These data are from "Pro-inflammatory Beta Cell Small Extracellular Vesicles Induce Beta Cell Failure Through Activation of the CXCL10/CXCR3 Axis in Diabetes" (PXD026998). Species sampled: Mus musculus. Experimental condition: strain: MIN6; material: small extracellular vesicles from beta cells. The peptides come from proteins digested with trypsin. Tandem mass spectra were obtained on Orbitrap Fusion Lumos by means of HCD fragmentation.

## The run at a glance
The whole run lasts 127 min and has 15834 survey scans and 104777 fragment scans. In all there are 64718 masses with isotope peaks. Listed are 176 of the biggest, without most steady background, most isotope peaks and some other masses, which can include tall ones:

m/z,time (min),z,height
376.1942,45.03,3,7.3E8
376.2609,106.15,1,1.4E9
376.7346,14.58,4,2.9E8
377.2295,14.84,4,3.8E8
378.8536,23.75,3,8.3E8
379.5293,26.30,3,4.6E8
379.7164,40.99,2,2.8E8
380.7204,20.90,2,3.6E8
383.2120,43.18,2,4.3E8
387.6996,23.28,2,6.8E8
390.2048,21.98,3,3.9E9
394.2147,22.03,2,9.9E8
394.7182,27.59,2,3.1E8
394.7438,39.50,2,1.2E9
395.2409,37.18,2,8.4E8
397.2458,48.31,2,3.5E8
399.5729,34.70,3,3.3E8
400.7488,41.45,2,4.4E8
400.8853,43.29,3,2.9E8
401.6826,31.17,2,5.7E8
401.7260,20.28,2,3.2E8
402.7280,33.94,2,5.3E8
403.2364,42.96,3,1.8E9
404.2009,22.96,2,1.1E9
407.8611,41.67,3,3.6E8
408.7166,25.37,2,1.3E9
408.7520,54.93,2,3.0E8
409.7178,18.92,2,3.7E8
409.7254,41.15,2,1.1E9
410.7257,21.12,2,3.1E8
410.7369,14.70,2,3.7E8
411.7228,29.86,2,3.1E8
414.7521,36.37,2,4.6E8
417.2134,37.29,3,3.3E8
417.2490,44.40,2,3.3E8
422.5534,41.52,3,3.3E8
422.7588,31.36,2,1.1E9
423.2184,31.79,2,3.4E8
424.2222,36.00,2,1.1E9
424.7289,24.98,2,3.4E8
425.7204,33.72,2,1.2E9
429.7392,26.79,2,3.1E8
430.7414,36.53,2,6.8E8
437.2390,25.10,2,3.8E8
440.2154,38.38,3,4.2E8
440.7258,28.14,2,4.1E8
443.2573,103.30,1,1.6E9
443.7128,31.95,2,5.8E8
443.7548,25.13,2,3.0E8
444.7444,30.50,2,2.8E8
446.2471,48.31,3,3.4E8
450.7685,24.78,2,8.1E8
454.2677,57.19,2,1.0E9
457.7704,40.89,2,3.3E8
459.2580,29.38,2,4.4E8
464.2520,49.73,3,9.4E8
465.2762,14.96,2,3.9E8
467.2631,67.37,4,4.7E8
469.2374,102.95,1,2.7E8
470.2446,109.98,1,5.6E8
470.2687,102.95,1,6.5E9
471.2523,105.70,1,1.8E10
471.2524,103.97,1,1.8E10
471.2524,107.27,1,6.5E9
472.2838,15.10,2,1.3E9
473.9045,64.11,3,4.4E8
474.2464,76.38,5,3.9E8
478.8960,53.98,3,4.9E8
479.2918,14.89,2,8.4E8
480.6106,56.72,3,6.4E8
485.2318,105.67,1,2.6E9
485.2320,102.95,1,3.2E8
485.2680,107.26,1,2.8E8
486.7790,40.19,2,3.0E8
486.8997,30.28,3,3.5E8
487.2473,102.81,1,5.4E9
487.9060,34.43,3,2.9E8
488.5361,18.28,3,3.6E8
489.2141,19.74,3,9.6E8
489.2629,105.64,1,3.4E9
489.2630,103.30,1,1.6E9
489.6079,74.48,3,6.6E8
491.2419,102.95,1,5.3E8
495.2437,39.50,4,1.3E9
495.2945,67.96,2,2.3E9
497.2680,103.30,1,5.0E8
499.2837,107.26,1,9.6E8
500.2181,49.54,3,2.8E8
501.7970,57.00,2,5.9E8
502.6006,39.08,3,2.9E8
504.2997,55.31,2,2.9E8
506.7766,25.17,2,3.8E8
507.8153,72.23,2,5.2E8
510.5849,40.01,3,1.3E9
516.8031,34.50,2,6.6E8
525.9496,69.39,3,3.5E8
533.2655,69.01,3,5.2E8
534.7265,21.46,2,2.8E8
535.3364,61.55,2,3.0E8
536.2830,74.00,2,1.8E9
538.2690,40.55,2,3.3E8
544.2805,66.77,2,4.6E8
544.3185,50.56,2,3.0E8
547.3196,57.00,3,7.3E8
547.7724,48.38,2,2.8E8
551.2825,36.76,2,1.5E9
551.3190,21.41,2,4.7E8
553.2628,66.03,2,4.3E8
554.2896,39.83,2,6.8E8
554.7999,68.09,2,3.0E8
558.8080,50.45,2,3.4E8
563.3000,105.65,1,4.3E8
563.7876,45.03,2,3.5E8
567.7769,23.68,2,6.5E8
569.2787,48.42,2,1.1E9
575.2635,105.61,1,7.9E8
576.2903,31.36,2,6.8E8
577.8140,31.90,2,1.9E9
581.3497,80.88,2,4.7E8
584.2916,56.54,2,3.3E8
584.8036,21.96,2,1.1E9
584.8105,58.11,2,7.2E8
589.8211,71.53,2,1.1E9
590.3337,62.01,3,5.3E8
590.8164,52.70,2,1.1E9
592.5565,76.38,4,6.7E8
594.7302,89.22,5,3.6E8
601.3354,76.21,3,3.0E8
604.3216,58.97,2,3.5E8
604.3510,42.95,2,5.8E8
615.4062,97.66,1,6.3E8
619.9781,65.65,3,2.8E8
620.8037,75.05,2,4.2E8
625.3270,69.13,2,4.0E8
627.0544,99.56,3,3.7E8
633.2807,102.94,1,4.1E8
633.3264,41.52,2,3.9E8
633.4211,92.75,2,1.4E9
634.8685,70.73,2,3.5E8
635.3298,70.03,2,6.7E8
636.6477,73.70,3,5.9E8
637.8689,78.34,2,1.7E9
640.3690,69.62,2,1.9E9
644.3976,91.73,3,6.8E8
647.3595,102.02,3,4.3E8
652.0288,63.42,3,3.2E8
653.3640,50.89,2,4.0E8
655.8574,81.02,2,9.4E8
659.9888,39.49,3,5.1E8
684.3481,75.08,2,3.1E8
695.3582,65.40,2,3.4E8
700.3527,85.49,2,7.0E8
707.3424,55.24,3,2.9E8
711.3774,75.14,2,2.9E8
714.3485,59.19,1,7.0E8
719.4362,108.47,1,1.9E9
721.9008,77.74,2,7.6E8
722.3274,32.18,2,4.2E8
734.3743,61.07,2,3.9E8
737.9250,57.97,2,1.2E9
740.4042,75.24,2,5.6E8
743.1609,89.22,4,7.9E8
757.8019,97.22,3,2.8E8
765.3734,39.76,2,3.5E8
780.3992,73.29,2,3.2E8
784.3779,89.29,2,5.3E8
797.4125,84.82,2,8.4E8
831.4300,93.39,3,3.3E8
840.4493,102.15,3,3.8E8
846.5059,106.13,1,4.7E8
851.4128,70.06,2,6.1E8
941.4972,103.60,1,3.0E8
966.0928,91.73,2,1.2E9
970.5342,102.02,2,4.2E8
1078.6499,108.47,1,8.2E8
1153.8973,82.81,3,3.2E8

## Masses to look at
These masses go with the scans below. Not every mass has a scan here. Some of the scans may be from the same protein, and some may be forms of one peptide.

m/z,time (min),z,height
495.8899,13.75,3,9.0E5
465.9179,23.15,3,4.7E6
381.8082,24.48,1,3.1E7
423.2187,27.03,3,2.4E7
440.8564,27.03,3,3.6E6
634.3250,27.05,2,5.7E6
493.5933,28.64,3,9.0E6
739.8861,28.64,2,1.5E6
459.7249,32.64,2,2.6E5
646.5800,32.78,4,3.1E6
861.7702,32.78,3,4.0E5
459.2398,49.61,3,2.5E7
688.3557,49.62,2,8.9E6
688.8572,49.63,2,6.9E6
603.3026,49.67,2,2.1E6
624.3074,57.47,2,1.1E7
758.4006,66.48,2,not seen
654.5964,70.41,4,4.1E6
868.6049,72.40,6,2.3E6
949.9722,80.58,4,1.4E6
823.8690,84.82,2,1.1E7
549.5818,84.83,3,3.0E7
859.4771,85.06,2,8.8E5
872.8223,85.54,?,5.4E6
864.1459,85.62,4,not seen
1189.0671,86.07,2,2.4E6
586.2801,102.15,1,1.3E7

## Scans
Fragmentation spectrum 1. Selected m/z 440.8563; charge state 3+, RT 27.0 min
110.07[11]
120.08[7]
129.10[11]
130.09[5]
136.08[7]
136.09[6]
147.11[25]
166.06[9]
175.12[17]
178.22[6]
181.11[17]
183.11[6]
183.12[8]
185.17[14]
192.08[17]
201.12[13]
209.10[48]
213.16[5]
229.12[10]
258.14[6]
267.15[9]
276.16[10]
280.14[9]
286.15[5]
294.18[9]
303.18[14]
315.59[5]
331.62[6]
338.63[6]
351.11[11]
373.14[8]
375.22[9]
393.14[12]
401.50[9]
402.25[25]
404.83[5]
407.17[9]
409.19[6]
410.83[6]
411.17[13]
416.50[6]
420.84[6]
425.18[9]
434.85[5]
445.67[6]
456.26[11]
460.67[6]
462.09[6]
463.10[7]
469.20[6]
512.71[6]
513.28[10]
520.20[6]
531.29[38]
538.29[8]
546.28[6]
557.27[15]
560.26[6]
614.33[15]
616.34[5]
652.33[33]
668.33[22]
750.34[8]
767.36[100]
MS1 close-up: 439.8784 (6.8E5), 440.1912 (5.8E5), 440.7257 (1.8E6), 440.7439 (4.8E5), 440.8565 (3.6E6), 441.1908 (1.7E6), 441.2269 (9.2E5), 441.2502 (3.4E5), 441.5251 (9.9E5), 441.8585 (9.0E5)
Top hit: AHAELSQEVQR + an iron(III) ion in place of three protons (+52.911 Da) (site open)
ID confidence: probable, 90%
What each peak is:
110.07: Imm-H
175.12: y1
181.11: a2
209.10: b2
280.14: b3
286.15: y2-NH3
303.18: y2
402.25: y3
434.85: prec-H2O+++
462.09: b4
513.28: y4-H2O
531.29: y4

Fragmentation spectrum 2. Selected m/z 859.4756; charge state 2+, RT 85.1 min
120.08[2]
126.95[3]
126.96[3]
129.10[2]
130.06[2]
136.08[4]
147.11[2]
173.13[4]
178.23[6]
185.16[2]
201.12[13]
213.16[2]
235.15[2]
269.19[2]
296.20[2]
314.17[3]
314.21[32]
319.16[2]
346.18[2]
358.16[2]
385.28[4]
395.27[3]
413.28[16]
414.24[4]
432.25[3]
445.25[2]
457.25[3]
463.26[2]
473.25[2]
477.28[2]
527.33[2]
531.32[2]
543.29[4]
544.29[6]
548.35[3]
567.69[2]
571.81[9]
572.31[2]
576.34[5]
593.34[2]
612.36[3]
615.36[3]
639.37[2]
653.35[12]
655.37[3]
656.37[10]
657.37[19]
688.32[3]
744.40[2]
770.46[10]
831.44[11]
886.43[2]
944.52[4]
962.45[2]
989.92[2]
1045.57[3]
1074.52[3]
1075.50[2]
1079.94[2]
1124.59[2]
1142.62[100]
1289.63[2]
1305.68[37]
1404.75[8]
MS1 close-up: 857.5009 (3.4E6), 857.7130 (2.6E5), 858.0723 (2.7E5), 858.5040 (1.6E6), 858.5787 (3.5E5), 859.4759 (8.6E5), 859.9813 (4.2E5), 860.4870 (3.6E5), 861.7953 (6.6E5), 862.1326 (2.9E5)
Top hit: SLLVYPTLSEALQQR
ID confidence: probable, 90%
What each peak is:
136.08: Imm-Y
173.13: a2
185.16: internal-LV-CO
201.12: b2
213.16: internal-LV
296.20: b3-H2O
314.17: internal-EAL
314.21: b3
385.28: a4
395.27: b4-H2O
413.28: b4
548.35: a5
571.81: y10++
576.34: b5
615.36: y5
653.35: y11++
744.40: y6
831.44: y7
944.52: y8
1045.57: y9
1142.62: y10
1305.68: y11
1404.75: y12

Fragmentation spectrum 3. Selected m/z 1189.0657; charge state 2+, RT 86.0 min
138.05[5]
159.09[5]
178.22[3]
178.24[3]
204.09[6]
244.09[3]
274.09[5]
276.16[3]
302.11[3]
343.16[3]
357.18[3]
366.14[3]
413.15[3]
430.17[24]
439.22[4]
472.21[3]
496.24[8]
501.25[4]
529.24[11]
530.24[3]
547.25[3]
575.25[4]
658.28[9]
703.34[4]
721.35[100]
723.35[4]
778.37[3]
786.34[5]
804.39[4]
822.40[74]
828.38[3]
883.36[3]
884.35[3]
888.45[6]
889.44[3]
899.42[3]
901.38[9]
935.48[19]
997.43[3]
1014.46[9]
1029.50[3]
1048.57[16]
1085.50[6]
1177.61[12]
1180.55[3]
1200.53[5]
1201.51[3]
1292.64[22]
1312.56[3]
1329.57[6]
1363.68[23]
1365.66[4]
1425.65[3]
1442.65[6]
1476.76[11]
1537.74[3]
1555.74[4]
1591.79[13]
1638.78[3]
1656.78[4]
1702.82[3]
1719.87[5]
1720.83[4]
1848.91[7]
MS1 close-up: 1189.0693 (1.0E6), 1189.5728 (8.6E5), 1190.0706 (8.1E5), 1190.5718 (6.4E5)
Top hit: WDQVEQDLADELITPQGYEK
ID confidence: confident, 99%
What each peak is:
159.09: Imm-W
244.09: internal-DQ
276.16: y2
302.11: b2
343.16: internal-DQV
357.18: internal-QVE
413.15: b3-NH3
430.17: b3
439.22: y3
472.21: internal-DQVE
496.24: y4
501.25: a4
529.24: b4
575.25: internal-PQGYE
658.28: b5
703.34: y6-H2O
721.35: y6
786.34: b6
804.39: y7-H2O
822.40: y7
883.36: b7-H2O
884.35: b7-NH3
901.38: b7
935.48: y8
997.43: b8-NH3
1014.46: b8
1029.50: y18-H2O++
1048.57: y9
1085.50: b9
1177.61: y10
1180.55: prec-NH3++
1200.53: b10
1292.64: y11
1329.57: b11
1363.68: y12
1442.65: b12
1476.76: y13
1537.74: b13-H2O
1555.74: b13
1591.79: y14
1638.78: b14-H2O
1656.78: b14
1702.82: y15-NH3
1719.87: y15
1848.91: y16

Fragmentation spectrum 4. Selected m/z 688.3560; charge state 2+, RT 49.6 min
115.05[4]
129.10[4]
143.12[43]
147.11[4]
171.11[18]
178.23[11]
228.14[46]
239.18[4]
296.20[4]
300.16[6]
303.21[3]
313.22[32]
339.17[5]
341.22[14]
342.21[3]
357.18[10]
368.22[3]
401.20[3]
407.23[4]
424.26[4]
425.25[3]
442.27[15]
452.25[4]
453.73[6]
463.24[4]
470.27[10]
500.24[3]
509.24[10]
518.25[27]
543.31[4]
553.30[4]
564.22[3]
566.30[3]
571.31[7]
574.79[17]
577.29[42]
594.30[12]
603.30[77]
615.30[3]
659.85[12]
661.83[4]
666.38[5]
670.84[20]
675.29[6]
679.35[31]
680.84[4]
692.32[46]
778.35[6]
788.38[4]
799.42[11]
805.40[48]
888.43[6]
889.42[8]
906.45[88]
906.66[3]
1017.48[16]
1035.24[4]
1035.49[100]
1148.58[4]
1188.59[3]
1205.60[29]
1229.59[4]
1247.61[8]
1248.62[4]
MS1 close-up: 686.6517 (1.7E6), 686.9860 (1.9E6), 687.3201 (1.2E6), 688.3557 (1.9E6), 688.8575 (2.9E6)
Top hit: GLGLETLDNC(cam)RK
ID confidence: confident, 99%
What each peak is:
129.10: y1-H2O
143.12: a2
147.11: y1
171.11: b2
228.14: b3
300.16: internal-GLE
303.21: y2
313.22: a4
341.22: b4
401.20: internal-GLET
442.27: a5
452.25: b5-H2O
453.73: y7++
463.24: y3
470.27: b5
509.24: y8-H2O++
518.25: y8++
543.31: a6
553.30: b6-H2O
571.31: b6
574.79: y9++
577.29: y4
594.30: y10-H2O++
603.30: y10++
615.30: b11++
659.85: y11++
675.29: y5-NH3
679.35: prec-H2O++
692.32: y5
788.38: y6-NH3
799.42: b8
805.40: y6
888.43: y7-H2O
889.42: y7-NH3
906.45: y7
1017.48: y8-H2O
1035.49: y8
1148.58: y9
1205.60: y10
1229.59: b11

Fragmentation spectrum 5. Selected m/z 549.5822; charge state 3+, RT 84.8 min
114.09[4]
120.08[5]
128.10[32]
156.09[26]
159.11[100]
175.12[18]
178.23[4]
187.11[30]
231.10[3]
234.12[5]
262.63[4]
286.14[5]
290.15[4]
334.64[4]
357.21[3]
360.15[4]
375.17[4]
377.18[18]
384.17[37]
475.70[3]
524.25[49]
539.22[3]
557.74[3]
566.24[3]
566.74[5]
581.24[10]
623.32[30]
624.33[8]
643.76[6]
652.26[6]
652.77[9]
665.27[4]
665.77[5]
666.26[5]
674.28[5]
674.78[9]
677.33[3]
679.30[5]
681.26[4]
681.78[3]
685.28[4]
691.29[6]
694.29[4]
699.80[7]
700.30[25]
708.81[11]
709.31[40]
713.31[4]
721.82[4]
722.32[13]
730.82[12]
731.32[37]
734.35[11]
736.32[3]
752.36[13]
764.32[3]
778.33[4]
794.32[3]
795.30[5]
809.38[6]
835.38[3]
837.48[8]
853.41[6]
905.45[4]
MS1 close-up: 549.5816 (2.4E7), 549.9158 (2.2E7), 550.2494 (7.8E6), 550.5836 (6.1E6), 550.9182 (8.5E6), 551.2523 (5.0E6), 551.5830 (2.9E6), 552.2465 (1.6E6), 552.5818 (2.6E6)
Top hit: SVLGDVGITEVFSDR with an iron(III) ion in place of three protons (+52.911 Da); the site is not settled
ID confidence: probable, 90%
What each peak is:
120.08: Imm-F
159.11: a2
175.12: y1
187.11: b2
231.10: internal-TE
262.63: y4++
290.15: y2
357.21: b4
360.15: y3-NH3
377.18: y3
524.25: y4
623.32: y5
665.27: y12-H2O++
665.77: y12-H2O++ iso1
674.28: y12++
721.82: y13-H2O++
730.82: y13++
734.35: y6-H2O
752.36: y6
794.32: b8
853.41: y7

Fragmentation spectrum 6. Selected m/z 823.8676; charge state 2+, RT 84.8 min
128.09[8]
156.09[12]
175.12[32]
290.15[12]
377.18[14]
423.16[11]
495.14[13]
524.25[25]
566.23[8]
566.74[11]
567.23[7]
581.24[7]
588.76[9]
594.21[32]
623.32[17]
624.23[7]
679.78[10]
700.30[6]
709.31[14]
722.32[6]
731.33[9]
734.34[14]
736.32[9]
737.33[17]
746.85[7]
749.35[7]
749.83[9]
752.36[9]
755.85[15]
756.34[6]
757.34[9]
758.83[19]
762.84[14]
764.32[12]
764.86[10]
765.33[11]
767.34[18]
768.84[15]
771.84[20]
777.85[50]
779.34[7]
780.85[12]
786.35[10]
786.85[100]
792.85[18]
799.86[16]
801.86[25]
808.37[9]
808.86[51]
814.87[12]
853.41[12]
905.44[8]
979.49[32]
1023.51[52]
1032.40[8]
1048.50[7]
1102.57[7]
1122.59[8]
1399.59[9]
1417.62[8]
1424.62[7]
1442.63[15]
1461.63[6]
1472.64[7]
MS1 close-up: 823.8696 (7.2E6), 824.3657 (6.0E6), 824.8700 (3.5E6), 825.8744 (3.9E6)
The same neutral mass as scan 5, in a different charge state and at about the same time. Shared peaks include that scan's y1, y2, y3, y4, y5, y6 and y7.
Top hit: SVLGDVGITEVFSDR + an iron(III) ion in place of three protons (+52.911 Da) (site open)
ID confidence: probable, 90%
What each peak is:
175.12: y1
290.15: y2
377.18: y3
524.25: y4
623.32: y5
624.23: b6
722.32: y13-NH3++
734.34: y6-H2O
752.36: y6
771.84: y14-NH3++
814.87: prec-H2O++
853.41: y7
1023.51: y9
1122.59: y10
1442.63: y13-H2O
1472.64: b14

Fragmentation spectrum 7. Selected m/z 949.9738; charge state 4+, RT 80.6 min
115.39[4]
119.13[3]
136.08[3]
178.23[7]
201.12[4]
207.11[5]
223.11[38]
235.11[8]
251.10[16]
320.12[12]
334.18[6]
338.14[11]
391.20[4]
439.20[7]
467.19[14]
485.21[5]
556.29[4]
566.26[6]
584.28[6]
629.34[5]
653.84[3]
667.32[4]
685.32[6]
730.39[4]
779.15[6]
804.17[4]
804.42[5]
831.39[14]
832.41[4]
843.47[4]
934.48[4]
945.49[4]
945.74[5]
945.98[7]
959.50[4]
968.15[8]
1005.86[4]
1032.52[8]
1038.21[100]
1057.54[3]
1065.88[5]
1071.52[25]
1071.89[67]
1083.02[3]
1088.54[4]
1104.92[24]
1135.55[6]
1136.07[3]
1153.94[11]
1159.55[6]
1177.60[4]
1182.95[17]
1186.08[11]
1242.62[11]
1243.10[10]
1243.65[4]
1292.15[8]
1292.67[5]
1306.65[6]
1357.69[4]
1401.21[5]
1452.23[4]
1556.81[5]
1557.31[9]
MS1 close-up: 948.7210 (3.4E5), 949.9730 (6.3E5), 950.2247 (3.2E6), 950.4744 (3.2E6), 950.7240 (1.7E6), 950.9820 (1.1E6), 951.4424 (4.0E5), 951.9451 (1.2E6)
Top hit: SYSFVTPLTSMVITKPEGQEQSQVAEKPVEDESR
ID confidence: confident, 99%
What each peak is:
136.08: Imm-Y
201.12: internal-VT
207.11: internal-SF-CO
223.11: a2
235.11: internal-SF
251.10: b2
320.12: b3-H2O
334.18: internal-SFV
338.14: b3
391.20: y3
467.19: b4-H2O
485.21: b4
556.29: a5
566.26: b5-H2O
584.28: b5
667.32: b6-H2O
685.32: b6
831.39: y7
934.48: y25+++
945.49: prec-H2O++++
945.74: prec-NH3++++
945.98: prec-NH3++++ iso1
959.50: y8
968.15: y26+++
1005.86: y27+++
1038.21: y28+++
1071.52: y19++
1071.89: y29+++
1088.54: y9
1104.92: y30+++
1135.55: y20++
1153.94: y31+++
1159.55: y10
1182.95: y32+++
1186.08: y21++
1242.62: y22++
1292.15: y23++
1357.69: y24++
1401.21: y25++
1556.81: y28++
1557.31: y28++ iso1

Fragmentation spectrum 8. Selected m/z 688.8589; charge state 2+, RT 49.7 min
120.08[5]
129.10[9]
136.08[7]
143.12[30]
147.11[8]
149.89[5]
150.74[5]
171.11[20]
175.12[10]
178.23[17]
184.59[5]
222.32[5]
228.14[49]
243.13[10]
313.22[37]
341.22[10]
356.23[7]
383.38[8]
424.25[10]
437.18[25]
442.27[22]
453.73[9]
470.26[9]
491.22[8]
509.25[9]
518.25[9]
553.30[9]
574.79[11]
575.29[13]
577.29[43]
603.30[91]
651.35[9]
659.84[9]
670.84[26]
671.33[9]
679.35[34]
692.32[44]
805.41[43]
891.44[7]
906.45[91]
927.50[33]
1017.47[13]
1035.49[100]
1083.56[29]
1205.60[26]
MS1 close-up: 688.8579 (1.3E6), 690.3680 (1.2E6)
Top hit: GLGLETLDNC(cam)RK as its M+1 isotope
ID confidence: confident, 99%
What each peak is:
129.10: y1-H2O
143.12: a2
147.11: y1
171.11: b2
228.14: b3
243.13: internal-LE
313.22: a4
341.22: b4
442.27: a5
453.73: y7++
470.26: b5
509.25: y8-H2O++
518.25: y8++
553.30: b6-H2O
574.79: y9++
575.29: y9++ iso1
577.29: y4
603.30: y10++
659.84: y11++
679.35: prec-H2O++
692.32: y5
805.41: y6
906.45: y7
1017.47: y8-H2O
1035.49: y8
1205.60: y10

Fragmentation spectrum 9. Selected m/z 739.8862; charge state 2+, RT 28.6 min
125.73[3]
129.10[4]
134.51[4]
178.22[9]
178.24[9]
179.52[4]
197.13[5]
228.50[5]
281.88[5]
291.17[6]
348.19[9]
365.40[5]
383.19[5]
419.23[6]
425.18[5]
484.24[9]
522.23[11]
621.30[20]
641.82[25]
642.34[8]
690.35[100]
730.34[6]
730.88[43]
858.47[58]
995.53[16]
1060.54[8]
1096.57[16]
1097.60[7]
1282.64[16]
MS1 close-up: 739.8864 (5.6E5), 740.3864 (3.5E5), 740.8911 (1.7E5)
Top hit: VPGETHPTQLAGGSK
ID confidence: confident, 99%
What each peak is:
129.10: y1-H2O
197.13: b2
291.17: y3
348.19: y4
383.19: b4
419.23: y5
425.18: internal-GETH
484.24: b5
621.30: b6
641.82: y13++
690.35: y14++
730.88: prec-H2O++
858.47: y9
995.53: y10
1060.54: b10
1096.57: y11
1282.64: y13

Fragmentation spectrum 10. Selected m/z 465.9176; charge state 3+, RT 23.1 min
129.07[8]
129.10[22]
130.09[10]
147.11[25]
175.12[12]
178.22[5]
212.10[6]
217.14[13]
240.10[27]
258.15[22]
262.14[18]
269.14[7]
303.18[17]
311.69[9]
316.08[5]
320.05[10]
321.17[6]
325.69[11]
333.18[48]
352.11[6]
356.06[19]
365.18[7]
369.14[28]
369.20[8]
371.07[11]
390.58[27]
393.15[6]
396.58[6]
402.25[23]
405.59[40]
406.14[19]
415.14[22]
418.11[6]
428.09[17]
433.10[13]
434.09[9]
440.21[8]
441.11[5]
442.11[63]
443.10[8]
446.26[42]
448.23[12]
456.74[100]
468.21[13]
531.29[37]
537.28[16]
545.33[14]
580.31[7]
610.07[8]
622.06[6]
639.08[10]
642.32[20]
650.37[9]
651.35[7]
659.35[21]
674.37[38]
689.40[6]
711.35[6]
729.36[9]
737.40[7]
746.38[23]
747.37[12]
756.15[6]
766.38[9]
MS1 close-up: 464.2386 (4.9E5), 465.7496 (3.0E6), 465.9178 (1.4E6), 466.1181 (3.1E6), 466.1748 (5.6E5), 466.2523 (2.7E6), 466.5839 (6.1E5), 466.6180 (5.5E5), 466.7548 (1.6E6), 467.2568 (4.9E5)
Compared with scan 1, the neutral mass is about 75.18 Da heavier. Recurring here: that scan's y1, y2, y3 and y4. Shifted by that mass: that scan's b4 to 537.28 (b5 here).
Top hit: KAHAELSQEVQR
ID confidence: confident, 99%
What each peak is:
175.12: y1
269.14: b5++
303.18: y2
321.17: y5-H2O++
325.69: b6++
365.18: y6-NH3++
369.20: b7++
402.25: y3
531.29: y4
537.28: b5
642.32: y5-NH3
650.37: b6
659.35: y5
729.36: y6-NH3
737.40: b7
746.38: y6
Another precursor seems to contribute: QQEVIADK, 2+, precursor 465.75. Ions: y1 147.11, y2 262.14, y3 333.18, y4 446.26, y5 545.33, y6 674.37

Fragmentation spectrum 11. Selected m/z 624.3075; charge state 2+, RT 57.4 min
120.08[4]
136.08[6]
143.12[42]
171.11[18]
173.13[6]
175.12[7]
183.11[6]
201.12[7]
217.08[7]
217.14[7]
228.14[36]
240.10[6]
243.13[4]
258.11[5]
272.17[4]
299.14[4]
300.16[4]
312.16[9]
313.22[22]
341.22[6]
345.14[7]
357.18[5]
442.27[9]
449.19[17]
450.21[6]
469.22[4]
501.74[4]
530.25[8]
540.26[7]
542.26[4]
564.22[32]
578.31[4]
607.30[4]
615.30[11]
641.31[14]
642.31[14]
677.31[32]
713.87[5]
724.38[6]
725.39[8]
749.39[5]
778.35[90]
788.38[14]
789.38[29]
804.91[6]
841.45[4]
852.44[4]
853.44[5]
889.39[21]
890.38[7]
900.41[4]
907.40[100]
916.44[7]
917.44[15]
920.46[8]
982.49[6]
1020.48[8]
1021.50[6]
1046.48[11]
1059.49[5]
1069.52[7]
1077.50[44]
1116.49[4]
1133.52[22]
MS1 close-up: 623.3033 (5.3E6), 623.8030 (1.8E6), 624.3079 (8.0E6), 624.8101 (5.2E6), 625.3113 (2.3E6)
Compared with scan 4, this peptide measures about 128.10 Da lighter. Recurring here: scan 4's b2, b3 and b4. Shifted by that mass: scan 4's y2 to 175.12 (y1 here), y4 to 449.19 (y3 here), y5 to 564.22 (y4 here), y6 to 677.31 (y5 here), y7 to 778.35 (y6 here).
Top hit: GLGLETLDNC(cam)R
ID confidence: confident, 99%
What each peak is:
143.12: a2
171.11: b2
175.12: y1
228.14: b3
243.13: internal-LE
300.16: internal-GLE
313.22: a4
341.22: b4
449.19: y3
501.74: y8-H2O++
530.25: y9-H2O++
564.22: y4
615.30: prec-H2O++
677.31: y5
778.35: y6
889.39: y7-H2O
907.40: y7
1020.48: y8
1059.49: y9-H2O
1077.50: y9

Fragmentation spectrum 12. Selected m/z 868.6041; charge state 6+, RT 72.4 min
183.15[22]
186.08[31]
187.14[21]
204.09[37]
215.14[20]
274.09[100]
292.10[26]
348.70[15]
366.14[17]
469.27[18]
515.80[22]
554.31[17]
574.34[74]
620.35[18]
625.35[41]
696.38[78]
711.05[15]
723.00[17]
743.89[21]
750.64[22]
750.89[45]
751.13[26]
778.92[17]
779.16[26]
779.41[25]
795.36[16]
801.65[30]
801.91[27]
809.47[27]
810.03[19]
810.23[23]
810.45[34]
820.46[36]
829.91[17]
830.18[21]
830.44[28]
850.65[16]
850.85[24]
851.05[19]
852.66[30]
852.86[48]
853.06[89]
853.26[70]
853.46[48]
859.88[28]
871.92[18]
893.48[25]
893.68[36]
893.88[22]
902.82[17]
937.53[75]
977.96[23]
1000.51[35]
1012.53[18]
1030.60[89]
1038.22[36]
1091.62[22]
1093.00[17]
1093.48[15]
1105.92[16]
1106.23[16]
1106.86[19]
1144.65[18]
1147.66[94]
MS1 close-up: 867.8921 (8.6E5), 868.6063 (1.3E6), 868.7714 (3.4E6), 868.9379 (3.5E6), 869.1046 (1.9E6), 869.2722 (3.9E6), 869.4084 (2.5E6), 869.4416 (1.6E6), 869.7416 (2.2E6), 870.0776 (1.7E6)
Top hit: no peptide assigned

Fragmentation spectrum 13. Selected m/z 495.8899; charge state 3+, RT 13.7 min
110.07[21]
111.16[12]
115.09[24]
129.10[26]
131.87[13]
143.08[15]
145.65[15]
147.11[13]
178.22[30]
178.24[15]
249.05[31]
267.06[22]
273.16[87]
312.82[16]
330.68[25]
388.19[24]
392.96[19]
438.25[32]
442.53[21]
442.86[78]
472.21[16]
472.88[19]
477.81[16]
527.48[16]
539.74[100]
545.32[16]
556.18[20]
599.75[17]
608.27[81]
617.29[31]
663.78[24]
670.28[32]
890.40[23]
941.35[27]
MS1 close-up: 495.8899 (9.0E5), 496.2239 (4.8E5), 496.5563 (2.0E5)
Top hit: AAQHGMDDDGRGQK
ID confidence: confident, 99%
What each peak is:
110.07: Imm-H
115.09: a2
129.10: y1-H2O
143.08: b2
147.11: y1
273.16: y5++
330.68: y6++
388.19: y7++
472.21: y13+++
539.74: y10++
545.32: y5
599.75: y11-NH3++
608.27: y11++
663.78: y12-NH3++
670.28: b13++
890.40: y8
941.35: b9

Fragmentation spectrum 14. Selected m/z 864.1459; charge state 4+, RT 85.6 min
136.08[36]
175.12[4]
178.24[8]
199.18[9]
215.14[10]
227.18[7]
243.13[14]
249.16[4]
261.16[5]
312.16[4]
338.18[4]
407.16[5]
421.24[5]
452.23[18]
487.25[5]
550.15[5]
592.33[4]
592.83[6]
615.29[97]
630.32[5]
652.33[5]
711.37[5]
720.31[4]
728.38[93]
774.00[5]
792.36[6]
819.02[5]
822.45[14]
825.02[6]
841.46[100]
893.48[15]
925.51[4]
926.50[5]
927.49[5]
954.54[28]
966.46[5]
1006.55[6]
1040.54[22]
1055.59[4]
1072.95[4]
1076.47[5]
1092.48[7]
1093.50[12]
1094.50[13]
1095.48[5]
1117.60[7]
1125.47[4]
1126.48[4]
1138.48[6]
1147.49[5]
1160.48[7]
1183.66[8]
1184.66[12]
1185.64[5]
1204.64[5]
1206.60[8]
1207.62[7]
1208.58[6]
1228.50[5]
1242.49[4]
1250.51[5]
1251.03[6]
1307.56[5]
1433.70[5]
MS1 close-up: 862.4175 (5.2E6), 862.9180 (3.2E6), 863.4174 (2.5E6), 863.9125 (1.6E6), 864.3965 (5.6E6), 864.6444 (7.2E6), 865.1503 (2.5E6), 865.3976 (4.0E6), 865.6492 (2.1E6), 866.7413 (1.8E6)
Top hit: IEGSDKVPVDPATYGQFYGGDSYIILYNYR with an iron(III) ion in place of three protons (+52.911 Da); the site is not settled
ID confidence: possible, 40%
What each peak is:
136.08: Imm-Y
175.12: y1
199.18: internal-II-CO
215.14: a2
227.18: internal-II
243.13: b2
312.16: internal-PVD
338.18: y2
421.24: y6++
452.23: y3
615.29: y4
630.32: b6
711.37: b7-H2O
728.38: y5
841.46: y6
925.51: b9
954.54: y7
1040.54: b10
1072.95: y17++
1117.60: y8
1125.47: b21++
1160.48: b22-NH3++
1204.64: y9
1250.51: b23++

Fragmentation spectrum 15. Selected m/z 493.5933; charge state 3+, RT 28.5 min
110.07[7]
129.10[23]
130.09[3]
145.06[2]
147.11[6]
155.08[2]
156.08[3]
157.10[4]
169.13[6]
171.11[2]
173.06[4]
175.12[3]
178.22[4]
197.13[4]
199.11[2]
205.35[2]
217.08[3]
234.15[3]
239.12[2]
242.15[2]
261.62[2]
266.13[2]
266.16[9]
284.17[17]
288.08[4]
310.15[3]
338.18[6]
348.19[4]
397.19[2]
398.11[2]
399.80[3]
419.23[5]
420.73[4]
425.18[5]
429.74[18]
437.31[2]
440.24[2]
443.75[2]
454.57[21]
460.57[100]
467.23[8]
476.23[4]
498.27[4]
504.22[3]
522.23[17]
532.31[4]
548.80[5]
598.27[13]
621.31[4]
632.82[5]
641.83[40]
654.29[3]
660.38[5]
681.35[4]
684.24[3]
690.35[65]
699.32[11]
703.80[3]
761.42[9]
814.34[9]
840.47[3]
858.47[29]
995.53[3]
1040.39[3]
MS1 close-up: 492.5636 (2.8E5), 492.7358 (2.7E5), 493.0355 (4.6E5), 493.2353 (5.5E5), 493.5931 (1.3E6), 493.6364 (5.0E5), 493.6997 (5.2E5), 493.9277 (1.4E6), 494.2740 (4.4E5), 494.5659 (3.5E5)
The same neutral mass as scan 9, at another charge and at about the same time. Recurring here: that scan's b2, b6, y4, y5, y9, y10, y13++ and y14++.
Top hit: VPGETHPTQLAGGSK
ID confidence: confident, 99%
What each peak is:
110.07: Imm-H
129.10: y1-H2O
130.09: y1-NH3
145.06: internal-GS
147.11: y1
155.08: internal-PG
169.13: a2
171.11: internal-PT-CO
197.13: b2
199.11: internal-PT
234.15: y2
239.12: internal-TH
242.15: internal-QL
348.19: y4
419.23: y5
420.73: y9-H2O++
425.18: internal-GETH
429.74: y9++
460.57: y14+++
498.27: y10++
522.23: internal-PGETH
532.31: y6
548.80: y11++
621.31: b6
632.82: y13-H2O++
641.83: y13++
660.38: y7
681.35: y14-H2O++
690.35: y14++
761.42: y8
840.47: y9-H2O
858.47: y9
995.53: y10

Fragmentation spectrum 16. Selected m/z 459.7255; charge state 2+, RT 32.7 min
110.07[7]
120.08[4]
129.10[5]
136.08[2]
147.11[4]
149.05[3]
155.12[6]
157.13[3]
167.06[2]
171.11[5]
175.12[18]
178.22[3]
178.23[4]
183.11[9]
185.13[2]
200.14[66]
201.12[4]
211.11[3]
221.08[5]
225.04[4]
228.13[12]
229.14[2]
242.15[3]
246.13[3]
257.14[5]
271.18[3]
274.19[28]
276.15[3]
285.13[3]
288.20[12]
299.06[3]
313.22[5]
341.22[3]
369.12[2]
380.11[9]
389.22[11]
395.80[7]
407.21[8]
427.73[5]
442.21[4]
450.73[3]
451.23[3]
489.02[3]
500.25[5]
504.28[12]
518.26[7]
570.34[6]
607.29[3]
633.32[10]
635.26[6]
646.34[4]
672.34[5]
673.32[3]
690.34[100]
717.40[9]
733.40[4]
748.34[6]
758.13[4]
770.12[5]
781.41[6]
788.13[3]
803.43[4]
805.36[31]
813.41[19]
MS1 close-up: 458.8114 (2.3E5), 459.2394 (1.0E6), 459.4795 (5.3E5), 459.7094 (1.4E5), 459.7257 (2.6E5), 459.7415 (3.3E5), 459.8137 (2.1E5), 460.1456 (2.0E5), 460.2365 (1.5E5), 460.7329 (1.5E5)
Top hit: IGLDDEEK
ID confidence: likely, 75%
What each peak is:
129.10: y1-H2O
147.11: y1
171.11: b2
276.15: y2
450.73: prec-H2O++
635.26: y5
748.34: y6
805.36: y7

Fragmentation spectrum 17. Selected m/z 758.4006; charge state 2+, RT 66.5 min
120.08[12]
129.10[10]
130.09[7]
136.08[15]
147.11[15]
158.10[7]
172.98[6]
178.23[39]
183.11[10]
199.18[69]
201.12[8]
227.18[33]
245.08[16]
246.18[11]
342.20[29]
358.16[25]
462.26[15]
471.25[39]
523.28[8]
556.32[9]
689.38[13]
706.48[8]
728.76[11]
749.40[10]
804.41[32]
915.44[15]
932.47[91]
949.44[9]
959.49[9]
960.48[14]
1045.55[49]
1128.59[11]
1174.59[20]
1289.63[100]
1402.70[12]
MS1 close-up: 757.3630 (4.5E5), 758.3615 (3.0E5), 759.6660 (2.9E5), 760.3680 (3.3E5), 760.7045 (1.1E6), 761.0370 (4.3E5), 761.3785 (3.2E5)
Top hit: ILDEIQDNLSEVK
ID confidence: confident, 99%
What each peak is:
129.10: y1-H2O
130.09: y1-NH3
147.11: y1
183.11: internal-LS-H2O
199.18: a2
201.12: internal-LS
227.18: b2
245.08: internal-DE
246.18: y2
342.20: b3
358.16: internal-LDE
462.26: y4
471.25: b4
523.28: y9++
689.38: y6
749.40: prec-H2O++
804.41: y7
915.44: y8-NH3
932.47: y8
1045.55: y9
1174.59: y10
1289.63: y11
1402.70: y12

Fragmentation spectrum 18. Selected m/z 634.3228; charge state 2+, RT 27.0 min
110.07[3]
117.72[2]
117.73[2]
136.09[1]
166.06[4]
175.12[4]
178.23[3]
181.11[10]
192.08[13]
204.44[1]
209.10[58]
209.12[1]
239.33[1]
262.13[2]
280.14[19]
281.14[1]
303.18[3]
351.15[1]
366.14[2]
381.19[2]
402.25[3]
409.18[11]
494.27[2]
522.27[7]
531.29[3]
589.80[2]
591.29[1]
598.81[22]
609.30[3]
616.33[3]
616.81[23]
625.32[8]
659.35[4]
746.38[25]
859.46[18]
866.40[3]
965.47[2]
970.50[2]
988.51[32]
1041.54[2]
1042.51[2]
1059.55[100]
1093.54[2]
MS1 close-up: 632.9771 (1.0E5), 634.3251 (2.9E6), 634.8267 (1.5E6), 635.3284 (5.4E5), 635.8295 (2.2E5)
Relative to scan 1, this peptide measures about 52.92 Da lighter. Shared peaks include scan 1's b2, b3, y1, y2, y3 and y4. Shifted by that mass: scan 1's b4 to 409.18.
Top hit: AHAELSQEVQR
ID confidence: confident, 99%
What each peak is:
110.07: Imm-H
175.12: y1
181.11: a2
209.10: b2
262.13: b3-H2O
280.14: b3
303.18: y2
381.19: a4
402.25: y3
409.18: b4
494.27: a5
522.27: b5
531.29: y4
589.80: y10-H2O++
591.29: b6-H2O
598.81: y10++
609.30: b6
625.32: prec-H2O++
659.35: y5
746.38: y6
859.46: y7
866.40: b8
965.47: b9
970.50: y8-H2O
988.51: y8
1041.54: y9-H2O
1042.51: y9-NH3
1059.55: y9
1093.54: b10

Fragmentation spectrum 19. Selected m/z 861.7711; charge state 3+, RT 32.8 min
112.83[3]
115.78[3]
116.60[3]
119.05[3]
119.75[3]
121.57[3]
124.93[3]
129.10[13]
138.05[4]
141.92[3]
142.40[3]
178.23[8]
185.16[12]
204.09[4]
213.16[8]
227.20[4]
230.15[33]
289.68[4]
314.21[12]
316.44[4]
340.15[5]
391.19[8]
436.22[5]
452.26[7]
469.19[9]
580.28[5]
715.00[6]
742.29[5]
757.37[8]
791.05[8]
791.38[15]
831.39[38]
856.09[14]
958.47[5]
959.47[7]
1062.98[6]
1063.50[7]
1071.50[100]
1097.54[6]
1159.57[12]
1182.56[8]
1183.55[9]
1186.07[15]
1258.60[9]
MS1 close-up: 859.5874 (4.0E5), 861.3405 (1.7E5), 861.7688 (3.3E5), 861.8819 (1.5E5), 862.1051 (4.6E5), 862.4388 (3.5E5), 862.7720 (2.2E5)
Against scan 7, this peptide measures about 1213.57 Da lighter. Shared peaks include that scan's y3, y7, y10, y19++ and y21++.
Top hit: VITKPEGQEQSQVAEKPVEDESR
ID confidence: probable, 90%
What each peak is:
185.16: a2
213.16: b2
230.15: internal-TK
314.21: b3
391.19: y3
580.28: y10++
757.37: y20+++
831.39: y7
856.09: prec-NH3+++
958.47: y17++
959.47: y8
1062.98: y19-NH3++
1071.50: y19++
1159.57: y10
1186.07: y21++

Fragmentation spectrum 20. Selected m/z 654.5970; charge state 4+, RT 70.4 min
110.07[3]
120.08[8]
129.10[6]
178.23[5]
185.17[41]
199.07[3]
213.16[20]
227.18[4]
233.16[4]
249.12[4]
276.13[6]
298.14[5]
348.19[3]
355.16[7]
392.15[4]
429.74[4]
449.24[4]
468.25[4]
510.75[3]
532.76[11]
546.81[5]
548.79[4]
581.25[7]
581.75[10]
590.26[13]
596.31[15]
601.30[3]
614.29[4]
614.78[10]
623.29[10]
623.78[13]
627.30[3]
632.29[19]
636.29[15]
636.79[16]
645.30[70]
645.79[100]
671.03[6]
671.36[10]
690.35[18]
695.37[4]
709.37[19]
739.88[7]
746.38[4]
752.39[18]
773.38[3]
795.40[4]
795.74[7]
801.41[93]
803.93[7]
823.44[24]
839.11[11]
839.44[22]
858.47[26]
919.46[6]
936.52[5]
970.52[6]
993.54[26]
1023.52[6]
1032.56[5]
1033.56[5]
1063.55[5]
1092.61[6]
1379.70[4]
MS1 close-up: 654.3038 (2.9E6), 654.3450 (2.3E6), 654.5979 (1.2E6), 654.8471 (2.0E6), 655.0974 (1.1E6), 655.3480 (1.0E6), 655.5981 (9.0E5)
Top hit: VLFEDAGYLKVPGETHPTQLAGGSK as its M+1 isotope
ID confidence: confident, 99%
What each peak is:
110.07: Imm-H
120.08: Imm-F
129.10: y1-H2O
185.17: a2
213.16: b2
348.19: y4
392.15: internal-FED
429.74: y9++
548.79: y11++
671.03: y20+++
671.36: y20+++ iso1
690.35: y14++
695.37: b13++
709.37: y21+++
739.88: y15++
752.39: y22+++
801.41: y23+++
803.93: y16++
839.11: y24+++
839.44: y24+++ iso1
858.47: y9
970.52: y19++
1063.55: y21++
1379.70: y14

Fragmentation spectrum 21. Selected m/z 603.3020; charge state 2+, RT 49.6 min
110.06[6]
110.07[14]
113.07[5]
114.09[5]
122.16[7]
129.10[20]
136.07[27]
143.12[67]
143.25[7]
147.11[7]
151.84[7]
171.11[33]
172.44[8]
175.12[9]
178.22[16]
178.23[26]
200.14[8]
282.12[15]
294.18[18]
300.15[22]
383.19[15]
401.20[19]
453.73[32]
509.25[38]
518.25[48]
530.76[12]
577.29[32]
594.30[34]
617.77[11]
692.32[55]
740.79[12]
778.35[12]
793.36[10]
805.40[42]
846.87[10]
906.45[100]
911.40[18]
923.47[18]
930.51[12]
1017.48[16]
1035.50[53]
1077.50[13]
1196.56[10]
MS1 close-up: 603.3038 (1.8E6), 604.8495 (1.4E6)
Relative to scan 4, the neutral mass is about 170.11 Da lighter. Recurring here: that scan's y1, y4, y5, y6, y7, y7++, y8 and y8++. Moved by the same mass: that scan's b5 to 300.15 (b3 here), b6 to 401.20 (b4 here).
Top hit: GLETLDNC(cam)RK
ID confidence: confident, 99%
What each peak is:
129.10: y1-H2O
143.12: a2
147.11: y1
171.11: b2
300.15: b3
383.19: b4-H2O
401.20: b4
453.73: y7++
509.25: y8-H2O++
518.25: y8++
577.29: y4
594.30: prec-H2O++
692.32: y5
805.40: y6
906.45: y7
1017.48: y8-H2O
1035.50: y8

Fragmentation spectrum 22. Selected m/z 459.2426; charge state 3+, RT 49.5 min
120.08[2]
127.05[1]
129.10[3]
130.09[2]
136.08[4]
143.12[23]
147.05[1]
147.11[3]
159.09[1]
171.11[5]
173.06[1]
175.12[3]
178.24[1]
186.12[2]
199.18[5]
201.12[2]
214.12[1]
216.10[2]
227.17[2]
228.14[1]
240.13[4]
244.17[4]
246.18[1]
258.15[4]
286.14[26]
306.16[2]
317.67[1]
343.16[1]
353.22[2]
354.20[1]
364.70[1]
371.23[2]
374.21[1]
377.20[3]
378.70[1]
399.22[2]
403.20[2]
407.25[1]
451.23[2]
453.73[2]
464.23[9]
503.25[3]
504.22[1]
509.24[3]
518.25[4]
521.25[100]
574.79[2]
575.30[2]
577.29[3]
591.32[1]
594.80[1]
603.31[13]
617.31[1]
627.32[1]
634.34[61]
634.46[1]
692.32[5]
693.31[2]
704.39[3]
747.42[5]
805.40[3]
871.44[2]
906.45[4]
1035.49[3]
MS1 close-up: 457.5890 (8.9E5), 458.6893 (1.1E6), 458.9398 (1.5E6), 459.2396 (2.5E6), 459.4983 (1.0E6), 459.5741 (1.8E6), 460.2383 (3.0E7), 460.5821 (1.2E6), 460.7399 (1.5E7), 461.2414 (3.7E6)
Same neutral mass as scan 4, at another charge and at about the same time. Shared peaks include that scan's y5, y6, y7, y7++, y8, y8++, y9++ and y10++.
Top hit: GLGLETLDNC(cam)RK
ID confidence: probable, 90%
What each peak is:
129.10: y1-H2O
130.09: y1-NH3
143.12: a2
147.11: y1
171.11: b2
228.14: b3
343.16: internal-LDN
403.20: y6++
453.73: y7++
509.24: y8-H2O++
518.25: y8++
574.79: y9++
577.29: y4
594.80: y10-NH3++
603.31: y10++
692.32: y5
805.40: y6
906.45: y7
1035.49: y8

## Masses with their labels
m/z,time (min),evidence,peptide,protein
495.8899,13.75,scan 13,AAQHGMDDDGRGQK,-
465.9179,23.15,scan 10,KAHAELSQEVQR,Gnptg
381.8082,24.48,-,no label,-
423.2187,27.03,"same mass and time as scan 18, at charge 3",AHAELSQEVQR,Gnptg
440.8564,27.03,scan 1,AHAELSQEVQR with an iron(III) ion in place of three protons (+52.911 Da); the site is not settled,Gnptg
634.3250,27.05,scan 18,AHAELSQEVQR,Gnptg
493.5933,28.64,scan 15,VPGETHPTQLAGGSK,Gnptg
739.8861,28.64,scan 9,VPGETHPTQLAGGSK,Gnptg
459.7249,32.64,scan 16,IGLDDEEK (uncertain),"Myo6, if the peptide is right"
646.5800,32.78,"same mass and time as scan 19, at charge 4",VITKPEGQEQSQVAEKPVEDESR,-
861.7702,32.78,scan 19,VITKPEGQEQSQVAEKPVEDESR,-
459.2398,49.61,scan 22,GLGLETLDNC(cam)RK,Gnptg
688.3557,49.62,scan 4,GLGLETLDNC(cam)RK,Gnptg
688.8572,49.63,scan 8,GLGLETLDNC(cam)RK as its M+1 isotope,Gnptg
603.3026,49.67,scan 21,GLETLDNC(cam)RK,Gnptg
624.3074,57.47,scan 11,GLGLETLDNC(cam)R,Gnptg
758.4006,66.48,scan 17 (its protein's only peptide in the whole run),ILDEIQDNLSEVK,Gag protein (Q9ERJ0) (rests on one peptide)
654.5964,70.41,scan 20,VLFEDAGYLKVPGETHPTQLAGGSK as its M+1 isotope,Gnptg
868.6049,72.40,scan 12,no label,-
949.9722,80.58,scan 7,SYSFVTPLTSMVITKPEGQEQSQVAEKPVEDESR,-
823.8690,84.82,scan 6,SVLGDVGITEVFSDR with an iron(III) ion in place of three protons (+52.911 Da) (unlocalised),-
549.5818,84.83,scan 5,SVLGDVGITEVFSDR + an iron(III) ion in place of three protons (+52.911 Da) (site open),-
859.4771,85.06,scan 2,SLLVYPTLSEALQQR,Gnptg
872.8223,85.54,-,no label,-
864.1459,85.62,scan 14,"IEGSDKVPVDPATYGQFYGGDSYIILYNYR plus an iron(III) ion in place of three protons (+52.911 Da), site not determined (only a guess)",-
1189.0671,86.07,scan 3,WDQVEQDLADELITPQGYEK,Gnptg
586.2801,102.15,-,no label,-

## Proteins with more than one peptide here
- Scans 1, 2, 3, 4, 8, 9, 10, 11, 15, 18, 20, 21 and 22: 9 peptides of N-acetylglucosamine-1-phosphotransferase subunit gamma (Gnptg, Q6S5C2). These scans cover residues 173-207 and 211-258 of its 307 residues.